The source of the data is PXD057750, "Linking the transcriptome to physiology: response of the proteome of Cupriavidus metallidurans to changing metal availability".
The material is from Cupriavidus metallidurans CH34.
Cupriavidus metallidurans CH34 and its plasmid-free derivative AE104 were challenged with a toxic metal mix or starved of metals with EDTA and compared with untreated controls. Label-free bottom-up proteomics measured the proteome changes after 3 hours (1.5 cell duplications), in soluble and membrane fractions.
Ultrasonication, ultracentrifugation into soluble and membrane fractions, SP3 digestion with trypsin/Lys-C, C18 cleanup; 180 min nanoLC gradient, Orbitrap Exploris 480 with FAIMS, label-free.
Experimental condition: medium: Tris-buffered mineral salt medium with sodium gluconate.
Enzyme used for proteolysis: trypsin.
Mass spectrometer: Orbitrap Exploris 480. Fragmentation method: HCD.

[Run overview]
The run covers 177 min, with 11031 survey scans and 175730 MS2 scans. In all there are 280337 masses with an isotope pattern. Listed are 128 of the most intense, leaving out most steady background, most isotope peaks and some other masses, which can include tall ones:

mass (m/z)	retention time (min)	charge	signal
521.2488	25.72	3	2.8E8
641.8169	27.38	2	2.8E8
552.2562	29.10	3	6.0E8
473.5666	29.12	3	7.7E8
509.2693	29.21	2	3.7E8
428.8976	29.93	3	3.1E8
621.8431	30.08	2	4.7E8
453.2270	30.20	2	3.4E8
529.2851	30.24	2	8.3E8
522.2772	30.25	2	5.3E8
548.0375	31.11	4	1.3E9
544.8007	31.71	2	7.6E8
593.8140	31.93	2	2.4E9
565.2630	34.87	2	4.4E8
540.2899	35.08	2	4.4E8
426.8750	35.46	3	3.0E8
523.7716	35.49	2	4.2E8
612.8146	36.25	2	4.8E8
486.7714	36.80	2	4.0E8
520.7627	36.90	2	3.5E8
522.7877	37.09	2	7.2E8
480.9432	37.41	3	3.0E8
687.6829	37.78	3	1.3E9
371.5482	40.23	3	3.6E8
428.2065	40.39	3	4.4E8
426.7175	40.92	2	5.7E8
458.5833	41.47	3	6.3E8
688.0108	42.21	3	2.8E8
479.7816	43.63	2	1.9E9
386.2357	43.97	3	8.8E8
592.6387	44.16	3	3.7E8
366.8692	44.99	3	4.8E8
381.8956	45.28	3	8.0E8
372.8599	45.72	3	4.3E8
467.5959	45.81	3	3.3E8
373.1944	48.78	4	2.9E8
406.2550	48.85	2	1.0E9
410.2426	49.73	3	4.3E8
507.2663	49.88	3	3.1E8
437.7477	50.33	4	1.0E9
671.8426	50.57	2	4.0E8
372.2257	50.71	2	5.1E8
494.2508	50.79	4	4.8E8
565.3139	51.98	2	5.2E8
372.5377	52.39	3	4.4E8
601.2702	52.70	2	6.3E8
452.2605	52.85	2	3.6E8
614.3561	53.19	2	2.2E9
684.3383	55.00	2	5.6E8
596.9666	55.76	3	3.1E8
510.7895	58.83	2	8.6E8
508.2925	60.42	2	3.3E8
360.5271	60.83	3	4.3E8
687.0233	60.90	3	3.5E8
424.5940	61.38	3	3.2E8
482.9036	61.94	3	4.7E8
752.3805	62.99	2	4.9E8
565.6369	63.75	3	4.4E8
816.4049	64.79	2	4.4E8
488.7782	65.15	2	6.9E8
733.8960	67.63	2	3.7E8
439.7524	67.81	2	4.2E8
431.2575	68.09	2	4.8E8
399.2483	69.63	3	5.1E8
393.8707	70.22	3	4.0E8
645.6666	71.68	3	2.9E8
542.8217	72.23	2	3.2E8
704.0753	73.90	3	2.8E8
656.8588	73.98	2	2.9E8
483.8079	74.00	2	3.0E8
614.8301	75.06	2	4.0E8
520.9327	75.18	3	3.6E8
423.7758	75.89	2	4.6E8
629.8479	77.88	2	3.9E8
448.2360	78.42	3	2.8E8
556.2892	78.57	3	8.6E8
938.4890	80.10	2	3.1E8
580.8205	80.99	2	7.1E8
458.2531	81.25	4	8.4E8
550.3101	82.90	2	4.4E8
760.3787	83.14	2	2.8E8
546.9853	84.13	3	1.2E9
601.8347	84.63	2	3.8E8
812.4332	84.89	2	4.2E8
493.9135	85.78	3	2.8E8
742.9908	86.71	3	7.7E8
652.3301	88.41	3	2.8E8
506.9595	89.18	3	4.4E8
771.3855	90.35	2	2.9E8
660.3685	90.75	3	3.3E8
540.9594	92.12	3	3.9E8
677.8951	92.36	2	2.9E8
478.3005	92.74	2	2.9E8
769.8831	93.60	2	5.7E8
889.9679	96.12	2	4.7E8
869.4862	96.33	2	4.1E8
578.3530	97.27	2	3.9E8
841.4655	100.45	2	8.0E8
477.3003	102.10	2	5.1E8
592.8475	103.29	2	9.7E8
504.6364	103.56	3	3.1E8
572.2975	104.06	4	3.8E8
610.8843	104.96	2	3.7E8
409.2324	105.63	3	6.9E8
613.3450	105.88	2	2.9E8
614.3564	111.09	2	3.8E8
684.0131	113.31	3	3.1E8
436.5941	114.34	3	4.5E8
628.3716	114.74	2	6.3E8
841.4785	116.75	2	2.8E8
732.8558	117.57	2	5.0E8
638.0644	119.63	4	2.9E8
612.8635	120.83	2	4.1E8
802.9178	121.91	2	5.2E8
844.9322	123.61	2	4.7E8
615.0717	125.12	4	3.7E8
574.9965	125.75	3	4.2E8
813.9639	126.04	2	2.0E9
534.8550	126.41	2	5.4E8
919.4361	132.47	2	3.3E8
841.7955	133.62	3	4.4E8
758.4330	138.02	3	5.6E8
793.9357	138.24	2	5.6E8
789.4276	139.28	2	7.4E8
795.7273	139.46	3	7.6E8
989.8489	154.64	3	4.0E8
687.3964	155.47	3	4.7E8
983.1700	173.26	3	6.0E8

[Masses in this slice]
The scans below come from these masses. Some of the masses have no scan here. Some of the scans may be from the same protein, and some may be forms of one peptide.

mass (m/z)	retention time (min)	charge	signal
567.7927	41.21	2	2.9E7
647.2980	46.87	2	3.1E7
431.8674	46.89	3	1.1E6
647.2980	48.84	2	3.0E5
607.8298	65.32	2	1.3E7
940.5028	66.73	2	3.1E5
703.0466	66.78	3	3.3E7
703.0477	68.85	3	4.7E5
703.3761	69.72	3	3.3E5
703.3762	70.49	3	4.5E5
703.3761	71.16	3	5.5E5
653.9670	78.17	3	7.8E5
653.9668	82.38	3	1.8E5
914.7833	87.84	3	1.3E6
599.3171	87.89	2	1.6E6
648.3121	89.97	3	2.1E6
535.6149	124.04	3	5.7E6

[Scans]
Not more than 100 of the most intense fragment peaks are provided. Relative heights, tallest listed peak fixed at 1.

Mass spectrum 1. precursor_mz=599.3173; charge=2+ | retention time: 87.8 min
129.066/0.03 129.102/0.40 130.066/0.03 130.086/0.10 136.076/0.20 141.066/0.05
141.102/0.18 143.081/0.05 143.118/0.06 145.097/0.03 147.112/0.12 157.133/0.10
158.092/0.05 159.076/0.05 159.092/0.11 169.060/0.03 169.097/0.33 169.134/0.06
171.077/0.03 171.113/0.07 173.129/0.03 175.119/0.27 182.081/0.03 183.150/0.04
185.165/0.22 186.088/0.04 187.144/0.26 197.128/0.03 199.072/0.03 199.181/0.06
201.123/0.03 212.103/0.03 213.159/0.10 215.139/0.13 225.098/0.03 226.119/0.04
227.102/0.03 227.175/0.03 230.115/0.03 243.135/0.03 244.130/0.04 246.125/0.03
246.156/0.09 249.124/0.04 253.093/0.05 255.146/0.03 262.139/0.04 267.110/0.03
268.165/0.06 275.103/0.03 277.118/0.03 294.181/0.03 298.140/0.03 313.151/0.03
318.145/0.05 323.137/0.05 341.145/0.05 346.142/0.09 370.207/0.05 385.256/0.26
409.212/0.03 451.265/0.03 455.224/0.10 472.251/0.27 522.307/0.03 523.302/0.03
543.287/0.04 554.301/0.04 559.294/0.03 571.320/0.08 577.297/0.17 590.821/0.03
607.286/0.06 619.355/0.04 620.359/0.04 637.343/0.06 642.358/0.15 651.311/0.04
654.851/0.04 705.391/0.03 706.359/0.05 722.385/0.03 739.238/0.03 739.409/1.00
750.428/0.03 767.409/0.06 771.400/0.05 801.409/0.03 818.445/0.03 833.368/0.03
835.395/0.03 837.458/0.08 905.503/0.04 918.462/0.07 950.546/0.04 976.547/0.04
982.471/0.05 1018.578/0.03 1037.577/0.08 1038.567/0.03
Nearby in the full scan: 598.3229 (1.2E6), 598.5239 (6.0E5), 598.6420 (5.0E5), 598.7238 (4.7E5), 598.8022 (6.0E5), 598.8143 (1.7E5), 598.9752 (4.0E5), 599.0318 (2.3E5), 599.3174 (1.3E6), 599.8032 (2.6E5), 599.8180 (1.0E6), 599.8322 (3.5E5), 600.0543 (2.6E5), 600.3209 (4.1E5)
Interpreted peaks: y1 +R at 175.119; y4 +PAE at 472.251; y5 +V at 571.320; y6 +A at 642.358; y7 +P at 739.409; y7++ at 370.207; b2 +[-17.0265]-QY at 275.103; b3 +A at 346.142; y1-NH3 at 158.092; y4-NH3 at 455.224; y7-NH3 at 722.385; a3 at 318.145; internal PAV at 268.165; internal PAE at 298.140; imm Y at 136.076
ID: [-17.0265]-QYAIPAVPAER
Probability: 99%

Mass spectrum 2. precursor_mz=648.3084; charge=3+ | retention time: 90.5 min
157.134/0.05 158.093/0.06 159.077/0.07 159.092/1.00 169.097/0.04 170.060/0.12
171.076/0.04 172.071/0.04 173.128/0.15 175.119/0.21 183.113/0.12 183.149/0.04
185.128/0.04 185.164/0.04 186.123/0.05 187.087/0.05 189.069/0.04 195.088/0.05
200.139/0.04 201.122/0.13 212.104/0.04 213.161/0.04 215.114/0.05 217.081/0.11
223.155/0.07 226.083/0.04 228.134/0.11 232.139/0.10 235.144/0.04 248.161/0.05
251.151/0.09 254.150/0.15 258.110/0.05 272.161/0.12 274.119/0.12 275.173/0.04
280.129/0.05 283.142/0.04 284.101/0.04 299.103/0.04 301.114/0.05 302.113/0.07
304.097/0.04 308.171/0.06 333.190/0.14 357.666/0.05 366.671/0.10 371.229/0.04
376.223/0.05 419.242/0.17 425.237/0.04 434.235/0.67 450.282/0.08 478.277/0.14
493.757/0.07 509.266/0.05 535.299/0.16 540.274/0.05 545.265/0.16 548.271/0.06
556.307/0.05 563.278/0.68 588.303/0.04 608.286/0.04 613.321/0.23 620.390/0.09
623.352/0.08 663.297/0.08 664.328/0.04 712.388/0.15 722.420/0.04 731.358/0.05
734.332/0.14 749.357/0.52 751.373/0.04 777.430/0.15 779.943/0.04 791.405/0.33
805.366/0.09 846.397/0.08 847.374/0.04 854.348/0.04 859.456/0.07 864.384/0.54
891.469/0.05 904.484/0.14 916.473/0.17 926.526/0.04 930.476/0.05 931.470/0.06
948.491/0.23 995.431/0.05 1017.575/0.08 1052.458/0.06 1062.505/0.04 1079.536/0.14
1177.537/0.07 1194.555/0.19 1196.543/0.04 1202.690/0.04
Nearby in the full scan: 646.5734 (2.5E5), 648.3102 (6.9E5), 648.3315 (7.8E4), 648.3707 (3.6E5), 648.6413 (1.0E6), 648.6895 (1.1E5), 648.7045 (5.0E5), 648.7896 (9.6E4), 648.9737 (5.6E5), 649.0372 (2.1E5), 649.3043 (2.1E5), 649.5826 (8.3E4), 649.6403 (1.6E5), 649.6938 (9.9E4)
Interpreted peaks: y1 +R at 175.119; y2 +G at 232.139; y3 +T at 333.190; y4 +T at 434.235; y5 +E at 563.278; y6 +W at 749.357; y7 +D at 864.384; y8 +M at 995.431; y9 +G at 1052.458; b3 +GGL at 228.134; b5 +LH at 478.277; b6 +G at 535.299; b8 +IE at 777.430; b9 +N at 891.469; b10 +G at 948.491; b11 +M at 1079.536; b11++ at 540.274; b12 +D at 1194.555; y1-NH3 at 158.093; y2-NH3 at 215.114; y5-H2O at 545.265; y6-NH3++ at 366.671; b10-H2O at 930.476; b10-NH3 at 931.470; b11-NH3 at 1062.505; b12-NH3 at 1177.537; a3 at 200.139; a5 at 450.282; internal TG at 159.077; internal NG at 172.071; internal GM at 189.069; internal HG at 195.088; internal LH-CO at 223.155; internal LH at 251.151; internal DW-CO at 274.119; internal ENG at 301.114; internal DW at 302.113; internal GMD at 304.097; internal LHG at 308.171; imm W at 159.092
ID: GGLLHGIENGMDWETTGR
Probability: 99%

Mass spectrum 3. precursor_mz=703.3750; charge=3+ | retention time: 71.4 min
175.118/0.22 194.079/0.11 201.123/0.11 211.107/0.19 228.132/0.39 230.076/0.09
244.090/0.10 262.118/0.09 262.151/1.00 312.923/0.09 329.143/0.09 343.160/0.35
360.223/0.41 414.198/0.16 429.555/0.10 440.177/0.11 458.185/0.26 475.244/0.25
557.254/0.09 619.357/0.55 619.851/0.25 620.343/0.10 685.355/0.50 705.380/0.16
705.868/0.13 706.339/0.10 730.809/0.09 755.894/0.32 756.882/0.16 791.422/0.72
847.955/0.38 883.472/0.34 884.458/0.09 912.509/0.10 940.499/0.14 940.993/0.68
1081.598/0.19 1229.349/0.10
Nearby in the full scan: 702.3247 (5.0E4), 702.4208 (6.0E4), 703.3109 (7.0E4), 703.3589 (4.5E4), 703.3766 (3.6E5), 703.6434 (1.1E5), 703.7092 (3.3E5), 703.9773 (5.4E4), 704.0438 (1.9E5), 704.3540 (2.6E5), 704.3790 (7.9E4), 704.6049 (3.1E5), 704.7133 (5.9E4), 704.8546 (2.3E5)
Interpreted peaks: y1 +R at 175.118; y2 +S at 262.151; y11 at 1081.598; y12++ +R at 619.357; y14++ +GN[+0.9840] at 705.380; y15++ +T at 755.894; y16++ +A at 791.422; y17++ +L at 847.955; y18++ +A at 883.472; y19++ +D at 940.993; b2 +VQ at 228.132; b3 +D at 343.160; b4 +A at 414.198; b2-NH3 at 211.107; internal QD at 244.090
ID: VQDALATGN[+0.9840]RPAVGIVAPDSR
Probability: 98%

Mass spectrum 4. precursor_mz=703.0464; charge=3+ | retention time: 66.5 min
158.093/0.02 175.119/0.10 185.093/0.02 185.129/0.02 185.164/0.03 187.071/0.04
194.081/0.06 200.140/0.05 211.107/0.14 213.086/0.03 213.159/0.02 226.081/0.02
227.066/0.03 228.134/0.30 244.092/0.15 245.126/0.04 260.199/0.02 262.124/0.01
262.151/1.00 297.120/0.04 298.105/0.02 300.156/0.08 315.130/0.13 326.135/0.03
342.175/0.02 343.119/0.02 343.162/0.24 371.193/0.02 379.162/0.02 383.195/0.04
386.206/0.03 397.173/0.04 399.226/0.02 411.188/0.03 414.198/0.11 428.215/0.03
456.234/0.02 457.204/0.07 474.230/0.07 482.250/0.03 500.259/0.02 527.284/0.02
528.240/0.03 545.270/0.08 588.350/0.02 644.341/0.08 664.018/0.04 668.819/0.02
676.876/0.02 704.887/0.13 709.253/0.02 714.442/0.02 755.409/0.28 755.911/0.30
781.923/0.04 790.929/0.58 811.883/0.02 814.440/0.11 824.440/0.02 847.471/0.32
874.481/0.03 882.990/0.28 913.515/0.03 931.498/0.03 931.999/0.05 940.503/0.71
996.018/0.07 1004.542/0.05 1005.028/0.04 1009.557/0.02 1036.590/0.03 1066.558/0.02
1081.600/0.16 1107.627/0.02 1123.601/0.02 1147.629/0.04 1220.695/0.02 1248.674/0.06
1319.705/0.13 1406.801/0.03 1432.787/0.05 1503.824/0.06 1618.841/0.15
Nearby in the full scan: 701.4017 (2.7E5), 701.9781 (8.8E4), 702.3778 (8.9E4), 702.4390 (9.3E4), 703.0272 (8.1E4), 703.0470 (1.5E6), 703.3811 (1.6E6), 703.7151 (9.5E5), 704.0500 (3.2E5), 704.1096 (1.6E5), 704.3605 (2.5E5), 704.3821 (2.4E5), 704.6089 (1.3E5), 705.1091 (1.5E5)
Against scan 3, the neutral mass is about 0.99 Da lighter. The peaks in common include scan 3's b2, b3, b4, y1, y2 and y11. Shifted by that mass, divided by the ion's charge: scan 3's y14++ to 704.887, y15++ to 755.409, y16++ to 790.929, y17++ to 847.471, y18++ to 882.990.
Interpreted peaks: y1 +R at 175.119; y2 +S at 262.151; y4 +PD at 474.230; y5 +A at 545.270; y6 +V at 644.341; y8 +GI at 814.440; y9 +V at 913.515; y11 +PA at 1081.600; y14++ +GNR at 704.887; y15++ +T at 755.409; y16++ +A at 790.929; y17++ +L at 847.471; y18++ +A at 882.990; y19++ +D at 940.503; y20++ +Q at 1004.542; b2 +VQ at 228.134; b3 +D at 343.162; b4 +A at 414.198; b5 +L at 527.284; y1-NH3 at 158.093; y2-NH3 at 245.126; y4-NH3 at 457.204; y5-NH3 at 528.240; y18-NH3++ at 874.481; y19-H2O++ at 931.498; y19-NH3++ at 931.999; y20-NH3++ at 996.018; b2-NH3 at 211.107; b3-NH3 at 326.135; b4-NH3 at 397.173; a2 at 200.140; a4 at 386.206; internal PD-CO at 185.093; internal AL at 185.129; internal IV-CO at 185.164; internal DA at 187.071; internal PD at 213.086; internal IV at 213.159; internal QD at 244.092; internal DAL at 300.156; internal QDA at 315.130; internal DALA at 371.193; internal VAPD at 383.195; internal QDAL at 428.215; y15++ 13C at 755.911
ID: VQDALATGNRPAVGIVAPDSR
Probability: 99%

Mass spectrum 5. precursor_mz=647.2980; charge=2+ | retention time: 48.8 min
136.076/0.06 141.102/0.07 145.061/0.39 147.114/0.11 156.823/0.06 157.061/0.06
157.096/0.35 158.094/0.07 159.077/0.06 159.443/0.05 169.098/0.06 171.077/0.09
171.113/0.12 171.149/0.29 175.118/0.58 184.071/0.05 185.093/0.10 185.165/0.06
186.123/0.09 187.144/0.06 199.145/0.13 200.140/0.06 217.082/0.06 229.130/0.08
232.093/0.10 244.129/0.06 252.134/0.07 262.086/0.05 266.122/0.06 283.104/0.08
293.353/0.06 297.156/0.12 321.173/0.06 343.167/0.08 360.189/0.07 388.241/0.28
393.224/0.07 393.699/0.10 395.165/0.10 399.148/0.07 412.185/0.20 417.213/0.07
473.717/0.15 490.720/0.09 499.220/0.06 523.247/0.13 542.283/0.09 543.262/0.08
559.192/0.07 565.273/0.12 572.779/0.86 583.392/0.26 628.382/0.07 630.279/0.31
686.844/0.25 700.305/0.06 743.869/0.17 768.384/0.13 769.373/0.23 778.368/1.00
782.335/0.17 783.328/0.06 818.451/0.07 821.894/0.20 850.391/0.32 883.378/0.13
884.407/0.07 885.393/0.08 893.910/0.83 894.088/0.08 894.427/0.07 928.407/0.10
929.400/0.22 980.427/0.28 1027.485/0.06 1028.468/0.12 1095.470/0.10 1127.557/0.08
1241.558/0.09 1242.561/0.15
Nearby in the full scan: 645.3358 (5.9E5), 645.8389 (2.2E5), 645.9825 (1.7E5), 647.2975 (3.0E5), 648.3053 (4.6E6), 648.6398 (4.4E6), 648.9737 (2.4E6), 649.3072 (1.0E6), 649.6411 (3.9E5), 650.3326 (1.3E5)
Interpreted peaks: y1 +R at 175.118; y3 +AF at 393.224; y5 +GD at 565.273; y7 +GC[+57.0215] at 782.335; y8 +T at 883.378; y9 +P at 980.427; y9++ at 490.720; y10 +D at 1095.470; b2 +VV at 199.145; y1-NH3 at 158.094; a2 at 171.149
ID: VVDPTGC[+57.0215]GDAFR
Probability: 99%

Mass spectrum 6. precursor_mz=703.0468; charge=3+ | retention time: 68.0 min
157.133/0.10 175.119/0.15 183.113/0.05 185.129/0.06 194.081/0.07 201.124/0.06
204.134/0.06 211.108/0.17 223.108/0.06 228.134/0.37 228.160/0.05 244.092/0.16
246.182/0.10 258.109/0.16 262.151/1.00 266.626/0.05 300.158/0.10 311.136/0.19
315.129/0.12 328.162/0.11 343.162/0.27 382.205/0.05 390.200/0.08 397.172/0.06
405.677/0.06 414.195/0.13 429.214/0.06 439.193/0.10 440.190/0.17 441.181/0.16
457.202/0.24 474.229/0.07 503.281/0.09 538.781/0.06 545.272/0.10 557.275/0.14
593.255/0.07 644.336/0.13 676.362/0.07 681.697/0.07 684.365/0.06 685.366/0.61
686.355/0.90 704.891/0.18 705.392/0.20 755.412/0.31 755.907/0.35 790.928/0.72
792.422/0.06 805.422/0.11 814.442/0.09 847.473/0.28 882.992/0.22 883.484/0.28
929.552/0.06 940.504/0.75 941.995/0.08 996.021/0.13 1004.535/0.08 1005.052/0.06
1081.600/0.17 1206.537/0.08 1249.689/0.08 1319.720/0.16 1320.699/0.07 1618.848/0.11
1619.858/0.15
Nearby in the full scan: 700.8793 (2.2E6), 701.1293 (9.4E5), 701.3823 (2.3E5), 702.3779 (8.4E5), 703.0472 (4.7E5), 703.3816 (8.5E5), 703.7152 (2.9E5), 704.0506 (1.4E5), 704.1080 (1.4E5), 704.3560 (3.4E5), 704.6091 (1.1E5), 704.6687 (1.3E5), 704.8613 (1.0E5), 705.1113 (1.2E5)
The same precursor as scan 4, but 2 min later. Recurring here: scan 4's y11, y14++, y15++, y16++, y17++, y18++, y19++ and y20++.
Interpreted peaks: y1 +R at 175.119; y2 +S at 262.151; y4 +PD at 474.229; y5 +A at 545.272; y6 +V at 644.336; y8 +GI at 814.442; y11 +PAV at 1081.600; y14++ +GNR at 704.891; y15++ +T at 755.412; y16++ +A at 790.928; y17++ +L at 847.473; y18++ +A at 882.992; y19++ +D at 940.504; y20++ +Q at 1004.535; b2 +VQ at 228.134; b3 +D at 343.162; b4 +A at 414.195; y4-NH3 at 457.202; y20-NH3++ at 996.021; b2-NH3 at 211.108; b4-NH3 at 397.172; internal AL-CO at 157.133; internal AL at 185.129; internal QD at 244.092; internal DAL at 300.158; internal QDA at 315.129; y14++ 13C at 705.392; y15++ 13C at 755.907
ID: VQDALATGNRPAVGIVAPDSR
Probability: 99%

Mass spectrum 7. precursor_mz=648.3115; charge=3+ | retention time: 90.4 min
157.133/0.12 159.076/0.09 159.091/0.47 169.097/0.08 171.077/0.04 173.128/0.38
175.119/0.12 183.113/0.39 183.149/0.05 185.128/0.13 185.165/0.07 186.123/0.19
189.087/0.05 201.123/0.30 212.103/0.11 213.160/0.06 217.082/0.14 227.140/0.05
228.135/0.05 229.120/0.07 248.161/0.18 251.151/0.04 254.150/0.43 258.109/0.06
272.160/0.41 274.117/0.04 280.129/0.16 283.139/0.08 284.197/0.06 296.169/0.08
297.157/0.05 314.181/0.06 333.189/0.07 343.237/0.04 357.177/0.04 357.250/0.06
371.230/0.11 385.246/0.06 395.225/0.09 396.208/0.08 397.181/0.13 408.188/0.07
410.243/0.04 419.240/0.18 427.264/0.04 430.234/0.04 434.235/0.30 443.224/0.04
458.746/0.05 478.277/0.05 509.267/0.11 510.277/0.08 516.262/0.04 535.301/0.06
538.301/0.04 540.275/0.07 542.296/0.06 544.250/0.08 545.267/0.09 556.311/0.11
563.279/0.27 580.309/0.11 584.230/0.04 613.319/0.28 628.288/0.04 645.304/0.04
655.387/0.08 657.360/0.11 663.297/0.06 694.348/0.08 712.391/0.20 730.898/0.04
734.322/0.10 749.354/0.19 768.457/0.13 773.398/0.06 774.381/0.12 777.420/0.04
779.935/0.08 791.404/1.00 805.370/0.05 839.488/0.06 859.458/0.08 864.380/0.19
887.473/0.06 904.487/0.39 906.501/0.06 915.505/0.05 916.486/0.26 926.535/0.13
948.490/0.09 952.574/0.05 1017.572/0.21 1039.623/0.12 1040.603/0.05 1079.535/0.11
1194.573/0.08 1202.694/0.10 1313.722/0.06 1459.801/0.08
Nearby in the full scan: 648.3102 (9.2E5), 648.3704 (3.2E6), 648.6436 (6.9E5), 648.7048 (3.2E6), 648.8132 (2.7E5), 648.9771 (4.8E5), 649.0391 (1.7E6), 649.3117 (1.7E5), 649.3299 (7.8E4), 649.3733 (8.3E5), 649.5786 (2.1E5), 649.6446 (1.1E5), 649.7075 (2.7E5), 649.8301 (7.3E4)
The same precursor as scan 2 and at about the same time. Shared peaks include that scan's b11++, b12, y1, y3, y4, y5, y6 and y7.
Interpreted peaks: y1 +R at 175.119; y3 +TG at 333.189; y4 +T at 434.235; y5 +E at 563.279; y6 +W at 749.354; y7 +D at 864.380; b3 +GGL at 228.135; b5 +LH at 478.277; b6 +G at 535.301; b8 +IE at 777.420; b10 +NG at 948.490; b11 +M at 1079.535; b11++ at 540.275; b12 +D at 1194.573; y5-H2O at 545.267; imm W at 159.091
ID: GGLLHGIENGMDWETTGR
Probability: 90%

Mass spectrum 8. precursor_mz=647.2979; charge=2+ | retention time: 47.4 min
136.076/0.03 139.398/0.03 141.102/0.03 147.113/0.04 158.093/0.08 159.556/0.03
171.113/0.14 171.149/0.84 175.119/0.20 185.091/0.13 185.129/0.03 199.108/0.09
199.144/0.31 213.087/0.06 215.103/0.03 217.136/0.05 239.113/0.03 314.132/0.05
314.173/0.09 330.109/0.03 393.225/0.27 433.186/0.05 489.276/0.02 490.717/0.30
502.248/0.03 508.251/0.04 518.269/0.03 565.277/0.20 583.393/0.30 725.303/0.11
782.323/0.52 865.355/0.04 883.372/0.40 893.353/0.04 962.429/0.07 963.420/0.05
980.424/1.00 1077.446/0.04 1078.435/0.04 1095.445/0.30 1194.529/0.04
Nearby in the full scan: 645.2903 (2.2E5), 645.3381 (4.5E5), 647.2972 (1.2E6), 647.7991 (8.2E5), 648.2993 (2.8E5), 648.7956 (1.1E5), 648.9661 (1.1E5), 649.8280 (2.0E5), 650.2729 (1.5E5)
Same precursor as scan 5. The peaks in common include scan 5's y1, y3, y5, y7, y8, y9, y9++ and y10.
Interpreted peaks: y1 +R at 175.119; y3 +AF at 393.225; y4 +D at 508.251; y5 +G at 565.277; y6 +C[+57.0215] at 725.303; y7 +G at 782.323; y8 +T at 883.372; y9 +P at 980.424; y9++ at 490.717; y10 +D at 1095.445; y11 +V at 1194.529; b2 +VV at 199.144; b3 +D at 314.173; y1-NH3 at 158.093; y8-H2O at 865.355; y8-H2O++ at 433.186; y10-H2O at 1077.446; y10-NH3 at 1078.435; a2 at 171.149; internal PT-CO at 171.113; internal DP-CO at 185.091; internal PT at 199.108; internal DP at 213.087; internal VD at 215.103; internal DPT at 314.132
ID: VVDPTGC[+57.0215]GDAFR
Probability: 99%

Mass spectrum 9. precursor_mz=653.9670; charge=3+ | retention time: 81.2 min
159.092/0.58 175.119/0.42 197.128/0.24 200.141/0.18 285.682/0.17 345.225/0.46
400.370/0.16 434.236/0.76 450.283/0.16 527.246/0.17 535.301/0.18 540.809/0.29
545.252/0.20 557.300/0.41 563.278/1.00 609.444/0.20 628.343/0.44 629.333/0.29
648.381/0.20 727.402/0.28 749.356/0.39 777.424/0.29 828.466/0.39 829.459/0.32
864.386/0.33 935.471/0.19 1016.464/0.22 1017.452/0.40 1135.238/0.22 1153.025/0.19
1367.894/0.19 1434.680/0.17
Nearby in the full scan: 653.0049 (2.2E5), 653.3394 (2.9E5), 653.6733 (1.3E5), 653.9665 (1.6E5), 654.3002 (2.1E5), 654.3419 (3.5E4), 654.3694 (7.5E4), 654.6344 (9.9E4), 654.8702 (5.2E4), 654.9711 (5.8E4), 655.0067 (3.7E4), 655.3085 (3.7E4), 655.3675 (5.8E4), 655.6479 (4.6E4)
Relative to scan 7, this peptide measures about 16.97 Da heavier. Recurring here: that scan's b6, b8, y1, y4, y5, y6 and y7.
Interpreted peaks: y1 +R at 175.119; y4 +TTG at 434.236; y5 +E at 563.278; y6 +W at 749.356; y7 +D at 864.386; b6 at 535.301; b7 +I at 648.381; b8 +E at 777.424; a3 at 200.141; imm W at 159.092
ID: GGLLHGIEN[+0.9840]GM[+15.9949]DWETTGR
Probability: 90%

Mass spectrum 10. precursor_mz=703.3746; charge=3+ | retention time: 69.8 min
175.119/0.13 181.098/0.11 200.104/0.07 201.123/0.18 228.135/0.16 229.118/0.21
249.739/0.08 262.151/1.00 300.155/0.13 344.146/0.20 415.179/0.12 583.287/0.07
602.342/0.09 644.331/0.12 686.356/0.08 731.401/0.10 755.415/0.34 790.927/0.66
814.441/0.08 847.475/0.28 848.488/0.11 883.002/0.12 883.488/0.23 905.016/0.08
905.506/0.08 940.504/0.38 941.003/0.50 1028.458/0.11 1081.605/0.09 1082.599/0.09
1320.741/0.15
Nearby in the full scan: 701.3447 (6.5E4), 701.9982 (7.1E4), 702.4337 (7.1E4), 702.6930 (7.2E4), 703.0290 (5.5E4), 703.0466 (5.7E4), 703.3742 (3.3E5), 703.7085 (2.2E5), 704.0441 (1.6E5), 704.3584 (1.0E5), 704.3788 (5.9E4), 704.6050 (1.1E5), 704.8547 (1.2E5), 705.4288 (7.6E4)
Same precursor as scan 3, but 2 min earlier. A modification may sit on another residue here, which would move the fragments between the two sites. The peaks in common include scan 3's y1, y2 and y11.
Interpreted peaks: y1 +R at 175.119; y2 +S at 262.151; y6 at 644.331; y8 +GI at 814.441; y11 +PAV at 1081.605; y15++ at 755.415; y16++ +A at 790.927; y17++ +L at 847.475; y18++ +A at 883.002; y19++ +D at 940.504; b2 +VQ[+0.9840] at 229.118; b3 +D at 344.146; b4 +A at 415.179; a2 at 201.123; internal AVG at 228.135; internal DAL at 300.155; y19++ 13C at 941.003; y11 13C at 1082.599
ID: VQ[+0.9840]DALATGNRPAVGIVAPDSR
Probability: 95%

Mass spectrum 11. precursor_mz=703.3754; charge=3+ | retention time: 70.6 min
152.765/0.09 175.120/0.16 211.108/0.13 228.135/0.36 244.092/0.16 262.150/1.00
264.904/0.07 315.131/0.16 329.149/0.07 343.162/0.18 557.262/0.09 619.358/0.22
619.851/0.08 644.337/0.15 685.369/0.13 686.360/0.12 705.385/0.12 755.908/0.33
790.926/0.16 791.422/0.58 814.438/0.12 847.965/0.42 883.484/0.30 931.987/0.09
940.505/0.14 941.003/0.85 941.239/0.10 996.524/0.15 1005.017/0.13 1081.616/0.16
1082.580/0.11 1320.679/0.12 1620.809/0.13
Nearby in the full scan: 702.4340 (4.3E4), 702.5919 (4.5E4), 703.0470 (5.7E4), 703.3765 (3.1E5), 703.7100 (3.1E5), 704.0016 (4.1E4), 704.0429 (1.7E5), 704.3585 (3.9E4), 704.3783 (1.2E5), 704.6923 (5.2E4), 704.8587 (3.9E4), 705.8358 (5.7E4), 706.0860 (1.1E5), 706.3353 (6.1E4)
Same precursor as scan 3. Recurring here: scan 3's y11, y12++, y14++, y15++, y16++, y17++, y18++ and y19++.
Interpreted peaks: y1 +R at 175.120; y2 +S at 262.150; y6 at 644.337; y8 +GI at 814.438; y11 +PAV at 1081.616; y12++ +R at 619.358; y14++ +GN[+0.9840] at 705.385; y15++ +T at 755.908; y16++ +A at 791.422; y17++ +L at 847.965; y18++ +A at 883.484; y19++ +D at 941.003; y20++ +Q at 1005.017; b2 +VQ at 228.135; b3 +D at 343.162; y19-H2O++ at 931.987; y20-NH3++ at 996.524; b2-NH3 at 211.108; internal QD at 244.092; internal QDA at 315.131
ID: VQDALATGN[+0.9840]RPAVGIVAPDSR
Probability: 95%

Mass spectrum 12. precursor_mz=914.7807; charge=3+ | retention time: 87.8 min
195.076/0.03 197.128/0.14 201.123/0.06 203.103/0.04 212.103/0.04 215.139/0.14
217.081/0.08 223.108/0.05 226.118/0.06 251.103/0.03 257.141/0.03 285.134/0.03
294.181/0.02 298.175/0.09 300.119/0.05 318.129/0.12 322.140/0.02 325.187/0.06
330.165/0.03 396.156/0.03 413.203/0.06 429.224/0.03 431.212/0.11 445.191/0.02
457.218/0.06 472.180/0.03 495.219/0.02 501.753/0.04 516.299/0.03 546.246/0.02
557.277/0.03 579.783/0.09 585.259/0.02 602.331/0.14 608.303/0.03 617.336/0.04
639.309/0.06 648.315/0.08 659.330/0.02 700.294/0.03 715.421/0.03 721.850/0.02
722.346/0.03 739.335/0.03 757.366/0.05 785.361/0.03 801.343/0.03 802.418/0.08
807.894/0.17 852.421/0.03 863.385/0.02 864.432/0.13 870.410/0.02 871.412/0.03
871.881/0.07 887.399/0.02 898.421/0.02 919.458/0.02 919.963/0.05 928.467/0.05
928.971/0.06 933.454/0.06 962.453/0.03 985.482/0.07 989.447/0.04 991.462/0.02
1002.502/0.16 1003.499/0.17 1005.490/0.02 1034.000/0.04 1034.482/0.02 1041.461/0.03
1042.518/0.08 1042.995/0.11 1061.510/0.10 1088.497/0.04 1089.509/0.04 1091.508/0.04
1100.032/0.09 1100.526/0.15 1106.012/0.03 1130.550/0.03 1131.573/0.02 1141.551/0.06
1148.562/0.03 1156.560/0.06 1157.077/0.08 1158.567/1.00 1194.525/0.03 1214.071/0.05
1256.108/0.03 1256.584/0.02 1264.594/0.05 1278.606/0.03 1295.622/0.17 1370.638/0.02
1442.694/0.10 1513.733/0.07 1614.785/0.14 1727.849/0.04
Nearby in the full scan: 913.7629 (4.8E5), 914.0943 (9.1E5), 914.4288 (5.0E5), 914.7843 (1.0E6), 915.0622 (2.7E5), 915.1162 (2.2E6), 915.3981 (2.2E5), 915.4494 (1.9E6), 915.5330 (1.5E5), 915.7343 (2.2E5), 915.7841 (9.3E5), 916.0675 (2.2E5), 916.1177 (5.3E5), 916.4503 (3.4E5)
Interpreted peaks: y5 at 617.336; y7 +GQ at 802.418; y8 +M at 933.454; y10 +GA at 1061.510; y11 +P at 1158.567; y11++ at 579.783; y12 +H at 1295.622; y12++ at 648.315; y13 +F at 1442.694; y13++ at 721.850; y14 +A at 1513.733; y14++ at 757.366; y15 +T at 1614.785; y15++ at 807.894; y16 +I at 1727.849; y16++ at 864.432; y17++ +Q at 928.467; y18++ +N at 985.482; y19++ +N at 1042.518; y20++ +D at 1100.032; y21++ +L at 1156.560; y22++ +D at 1214.071; y23++ +T at 1264.594; b2 +IT at 215.139; b4 +TD at 431.212; b6 +LD at 659.330; b8 +NN at 887.399; y4-NH3++ at 257.141; y11-NH3 at 1141.551; y12-NH3 at 1278.606; y12-H2O++ at 639.309; y17-H2O++ at 919.458; y17-NH3++ at 919.963; y19-NH3++ at 1034.000; y20-NH3++ at 1091.508; b2-H2O at 197.128; b3-H2O at 298.175; b4-H2O at 413.203; b18-NH3++ at 962.453; internal TT at 203.103; internal TD at 217.081; internal PGA at 226.118; internal FH at 285.134; internal TTD-H2O at 300.119; internal TTD at 318.129; internal TDL at 330.165; internal TDLD at 445.191; internal TAFH at 457.218; internal DNNQ at 472.180; y13++ 13C at 722.346; y17++ 13C at 928.971; y20++ 13C at 1100.526
ID: ITTDLDNNQITAFHPGAMGQSQLNR
Probability: 99%

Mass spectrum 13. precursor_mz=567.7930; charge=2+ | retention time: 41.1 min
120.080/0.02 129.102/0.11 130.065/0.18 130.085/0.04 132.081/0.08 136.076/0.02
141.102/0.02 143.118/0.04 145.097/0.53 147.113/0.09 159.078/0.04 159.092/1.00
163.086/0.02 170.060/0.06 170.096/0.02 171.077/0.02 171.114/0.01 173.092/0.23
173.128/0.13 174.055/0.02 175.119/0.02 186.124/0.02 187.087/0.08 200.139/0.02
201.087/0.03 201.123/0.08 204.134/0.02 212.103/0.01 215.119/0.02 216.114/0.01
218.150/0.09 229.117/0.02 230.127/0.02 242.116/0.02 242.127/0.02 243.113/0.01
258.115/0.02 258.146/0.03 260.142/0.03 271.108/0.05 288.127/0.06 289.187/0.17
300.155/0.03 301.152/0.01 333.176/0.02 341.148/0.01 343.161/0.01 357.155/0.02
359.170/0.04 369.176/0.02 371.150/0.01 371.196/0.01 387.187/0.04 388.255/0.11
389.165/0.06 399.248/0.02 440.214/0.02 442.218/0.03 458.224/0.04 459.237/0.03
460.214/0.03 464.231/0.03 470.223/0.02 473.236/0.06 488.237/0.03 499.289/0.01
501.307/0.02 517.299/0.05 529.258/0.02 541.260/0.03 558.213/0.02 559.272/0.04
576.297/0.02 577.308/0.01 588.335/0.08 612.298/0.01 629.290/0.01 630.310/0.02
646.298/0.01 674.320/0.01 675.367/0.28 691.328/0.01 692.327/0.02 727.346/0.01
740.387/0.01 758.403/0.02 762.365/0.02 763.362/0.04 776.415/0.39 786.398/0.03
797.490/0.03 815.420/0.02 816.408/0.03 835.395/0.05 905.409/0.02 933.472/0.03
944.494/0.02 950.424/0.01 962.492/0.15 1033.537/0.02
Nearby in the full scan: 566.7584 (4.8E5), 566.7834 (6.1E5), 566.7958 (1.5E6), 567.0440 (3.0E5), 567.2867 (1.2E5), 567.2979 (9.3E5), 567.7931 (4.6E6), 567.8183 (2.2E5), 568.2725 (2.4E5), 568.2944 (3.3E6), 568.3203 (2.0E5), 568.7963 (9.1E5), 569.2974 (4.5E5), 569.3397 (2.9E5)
Interpreted peaks: y1 +K at 147.113; y2 +A at 218.150; y3 +A at 289.187; y4 +V at 388.255; y5 +E at 517.299; y6 +A at 588.335; y7 +S at 675.367; y8 +T at 776.415; y9 +W at 962.492; y10 +A at 1033.537; b2 +TA at 173.092; b3 +W at 359.170; b4 +T at 460.214; y1-H2O at 129.102; y1-NH3 at 130.085; y2-H2O at 200.139; y2-NH3 at 201.123; y5-H2O at 499.289; y8-H2O at 758.403; y9-NH3++ at 473.236; a2 at 145.097; internal VA-CO at 143.118; internal SA at 159.078; internal VA at 171.114; internal AE at 201.087; internal EV at 229.117; internal AEV at 300.155; internal SAEV at 387.187; internal TSAE at 389.165; imm W at 159.092
ID: TAWTSAEVAAK
Probability: 99%

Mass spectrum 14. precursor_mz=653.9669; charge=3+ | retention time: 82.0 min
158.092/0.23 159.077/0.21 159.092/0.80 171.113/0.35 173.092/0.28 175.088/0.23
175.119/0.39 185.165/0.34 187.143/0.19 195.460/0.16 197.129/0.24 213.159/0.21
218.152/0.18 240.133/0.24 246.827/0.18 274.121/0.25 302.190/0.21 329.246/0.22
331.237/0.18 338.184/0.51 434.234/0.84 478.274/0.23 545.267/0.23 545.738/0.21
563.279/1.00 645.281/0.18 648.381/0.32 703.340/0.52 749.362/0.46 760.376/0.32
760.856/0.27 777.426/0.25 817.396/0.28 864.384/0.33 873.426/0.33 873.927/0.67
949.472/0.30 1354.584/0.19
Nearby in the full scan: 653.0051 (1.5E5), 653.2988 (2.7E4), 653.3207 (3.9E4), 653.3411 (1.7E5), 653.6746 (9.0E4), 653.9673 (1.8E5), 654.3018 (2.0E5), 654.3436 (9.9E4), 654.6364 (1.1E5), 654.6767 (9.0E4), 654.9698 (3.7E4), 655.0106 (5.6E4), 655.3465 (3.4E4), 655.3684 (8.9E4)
The same precursor as scan 9. The peaks in common include that scan's b7, b8, y1, y4, y5, y6 and y7.
Interpreted peaks: y1 +R at 175.119; y4 +TTG at 434.234; y5 +E at 563.279; y6 +W at 749.362; y7 +D at 864.384; b5 at 478.274; b7 +GI at 648.381; b8 +E at 777.426; b10 +N[+0.9840]G at 949.472; y1-NH3 at 158.092; y5-H2O at 545.267; internal TG at 159.077; internal GL at 171.113; imm W at 159.092
ID: GGLLHGIEN[+0.9840]GM[+15.9949]DWETTGR
Probability: 90%

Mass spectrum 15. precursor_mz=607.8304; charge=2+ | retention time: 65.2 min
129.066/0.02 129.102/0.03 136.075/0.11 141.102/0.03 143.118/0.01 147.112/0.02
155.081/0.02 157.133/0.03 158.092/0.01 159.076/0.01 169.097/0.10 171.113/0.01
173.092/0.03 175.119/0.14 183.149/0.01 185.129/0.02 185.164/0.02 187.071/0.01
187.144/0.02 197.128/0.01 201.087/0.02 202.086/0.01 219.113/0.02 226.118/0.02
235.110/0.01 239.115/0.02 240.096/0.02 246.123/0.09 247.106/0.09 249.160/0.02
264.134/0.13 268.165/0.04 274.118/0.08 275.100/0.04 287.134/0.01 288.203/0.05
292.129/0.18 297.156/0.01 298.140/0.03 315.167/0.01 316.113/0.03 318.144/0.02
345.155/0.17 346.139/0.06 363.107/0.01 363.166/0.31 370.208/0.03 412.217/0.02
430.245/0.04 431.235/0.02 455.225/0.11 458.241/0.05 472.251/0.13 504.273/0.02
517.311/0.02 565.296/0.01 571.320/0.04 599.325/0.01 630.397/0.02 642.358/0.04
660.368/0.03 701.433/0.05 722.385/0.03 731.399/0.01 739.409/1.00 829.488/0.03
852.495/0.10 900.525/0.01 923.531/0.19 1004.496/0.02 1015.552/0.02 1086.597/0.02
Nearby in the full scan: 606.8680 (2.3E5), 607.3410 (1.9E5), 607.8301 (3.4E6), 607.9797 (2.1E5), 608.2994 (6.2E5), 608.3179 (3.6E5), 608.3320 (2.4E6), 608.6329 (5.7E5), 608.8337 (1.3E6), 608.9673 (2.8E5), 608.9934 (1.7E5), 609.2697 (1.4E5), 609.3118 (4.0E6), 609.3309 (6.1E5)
Relative to scan 1, this peptide measures about 17.03 Da heavier. The peaks in common include scan 1's y1, y4, y5, y6, y7 and y7++. Shifted by that mass: that scan's b2 to 292.129, b3 to 363.166.
Interpreted peaks: y1 +R at 175.119; y4 +PAE at 472.251; y5 +V at 571.320; y6 +A at 642.358; y7 +P at 739.409; y7++ at 370.208; y8 +I at 852.495; y9 +A at 923.531; y10 +Y at 1086.597; b2 +QY at 292.129; b3 +A at 363.166; y1-NH3 at 158.092; y2-NH3 at 287.134; y4-NH3 at 455.225; y7-NH3 at 722.385; b2-H2O at 274.118; b2-NH3 at 275.100; b3-H2O at 345.155; b3-NH3 at 346.139; b4-H2O at 458.241; a2 at 264.134; internal PA-CO at 141.102; internal AV-CO at 143.118; internal AI-CO at 157.133; internal PA at 169.097; internal AV at 171.113; internal AE-CO at 173.092; internal AI at 185.129; internal VP at 197.128; internal AE at 201.087; internal PAV at 268.165; internal PAE at 298.140; internal PAVPAE at 565.296; imm Y at 136.075
ID: QYAIPAVPAER
Probability: 99%

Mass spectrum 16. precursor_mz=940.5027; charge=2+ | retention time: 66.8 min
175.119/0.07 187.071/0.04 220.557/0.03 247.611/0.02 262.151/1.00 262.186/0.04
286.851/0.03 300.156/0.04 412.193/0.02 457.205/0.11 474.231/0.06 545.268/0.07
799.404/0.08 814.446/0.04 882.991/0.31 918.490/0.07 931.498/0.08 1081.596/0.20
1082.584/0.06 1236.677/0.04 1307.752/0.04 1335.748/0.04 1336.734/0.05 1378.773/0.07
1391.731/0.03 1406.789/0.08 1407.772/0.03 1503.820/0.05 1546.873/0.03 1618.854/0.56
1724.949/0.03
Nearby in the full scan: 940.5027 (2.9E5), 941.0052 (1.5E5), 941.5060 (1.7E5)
Compared with scan 4, this peptide measures about 227.13 Da lighter. Recurring here: scan 4's y1, y2, y4, y5, y8, y11 and y18++. Moved by the same mass: scan 4's b4 to 187.071 (b2 here), b5 to 300.156 (b3 here).
Interpreted peaks: y1 +R at 175.119; y2 +S at 262.151; y4 +PD at 474.231; y5 +A at 545.268; y8 +GIV at 814.446; y11 +PAV at 1081.596; y18++ at 882.991; b2 +DA at 187.071; b3 +L at 300.156; b8 at 799.404; b13 at 1236.677; b14 +V at 1335.748; b15 +A at 1406.789; b16 +P at 1503.820; b17 +D at 1618.854; y4-NH3 at 457.205; y14-NH3 at 1391.731; a15 at 1378.773; precursor-H2O++ at 931.498
ID: DALATGNRPAVGIVAPDSR
Probability: 99%

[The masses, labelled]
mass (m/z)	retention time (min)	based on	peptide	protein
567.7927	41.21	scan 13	TAWTSAEVAAK	Carbohydrate kinase, PfkB family (Q1LIT5)
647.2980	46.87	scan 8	VVDPTGC[+57.0215]GDAFR	Carbohydrate kinase, PfkB family (Q1LIT5)
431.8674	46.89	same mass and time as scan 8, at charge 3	VVDPTGC[+57.0215]GDAFR	Carbohydrate kinase, PfkB family (Q1LIT5)
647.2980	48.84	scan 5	VVDPTGC[+57.0215]GDAFR	Carbohydrate kinase, PfkB family (Q1LIT5)
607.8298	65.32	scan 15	QYAIPAVPAER	Carbohydrate kinase, PfkB family (Q1LIT5)
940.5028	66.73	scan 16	DALATGNRPAVGIVAPDSR	Carbohydrate kinase, PfkB family (Q1LIT5)
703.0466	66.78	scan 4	VQDALATGNRPAVGIVAPDSR	Carbohydrate kinase, PfkB family (Q1LIT5)
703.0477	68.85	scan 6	VQDALATGNRPAVGIVAPDSR	Carbohydrate kinase, PfkB family (Q1LIT5)
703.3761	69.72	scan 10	VQ[+0.9840]DALATGNRPAVGIVAPDSR	Carbohydrate kinase, PfkB family (Q1LIT5)
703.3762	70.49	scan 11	VQDALATGN[+0.9840]RPAVGIVAPDSR	Carbohydrate kinase, PfkB family (Q1LIT5)
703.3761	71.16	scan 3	VQDALATGN[+0.9840]RPAVGIVAPDSR	Carbohydrate kinase, PfkB family (Q1LIT5)
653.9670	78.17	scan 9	GGLLHGIEN[+0.9840]GM[+15.9949]DWETTGR	Carbohydrate kinase, PfkB family (Q1LIT5)
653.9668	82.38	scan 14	GGLLHGIEN[+0.9840]GM[+15.9949]DWETTGR	Carbohydrate kinase, PfkB family (Q1LIT5)
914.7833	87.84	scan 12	ITTDLDNNQITAFHPGAMGQSQLNR	Carbohydrate kinase, PfkB family (Q1LIT5)
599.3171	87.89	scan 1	[-17.0265]-QYAIPAVPAER	Carbohydrate kinase, PfkB family (Q1LIT5)
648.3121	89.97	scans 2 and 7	GGLLHGIENGMDWETTGR	Carbohydrate kinase, PfkB family (Q1LIT5)
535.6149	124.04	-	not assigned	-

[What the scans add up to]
- Scans 1, 2, 3, 4, 5, 6, 7, 8, 9, 10, 11, 12, 13, 14, 15 and 16: 7 peptides of Carbohydrate kinase, PfkB family (Rmet_3069, Q1LIT5). These scans cover residues 104-149, 206-216 and 237-277 of its 315 residues.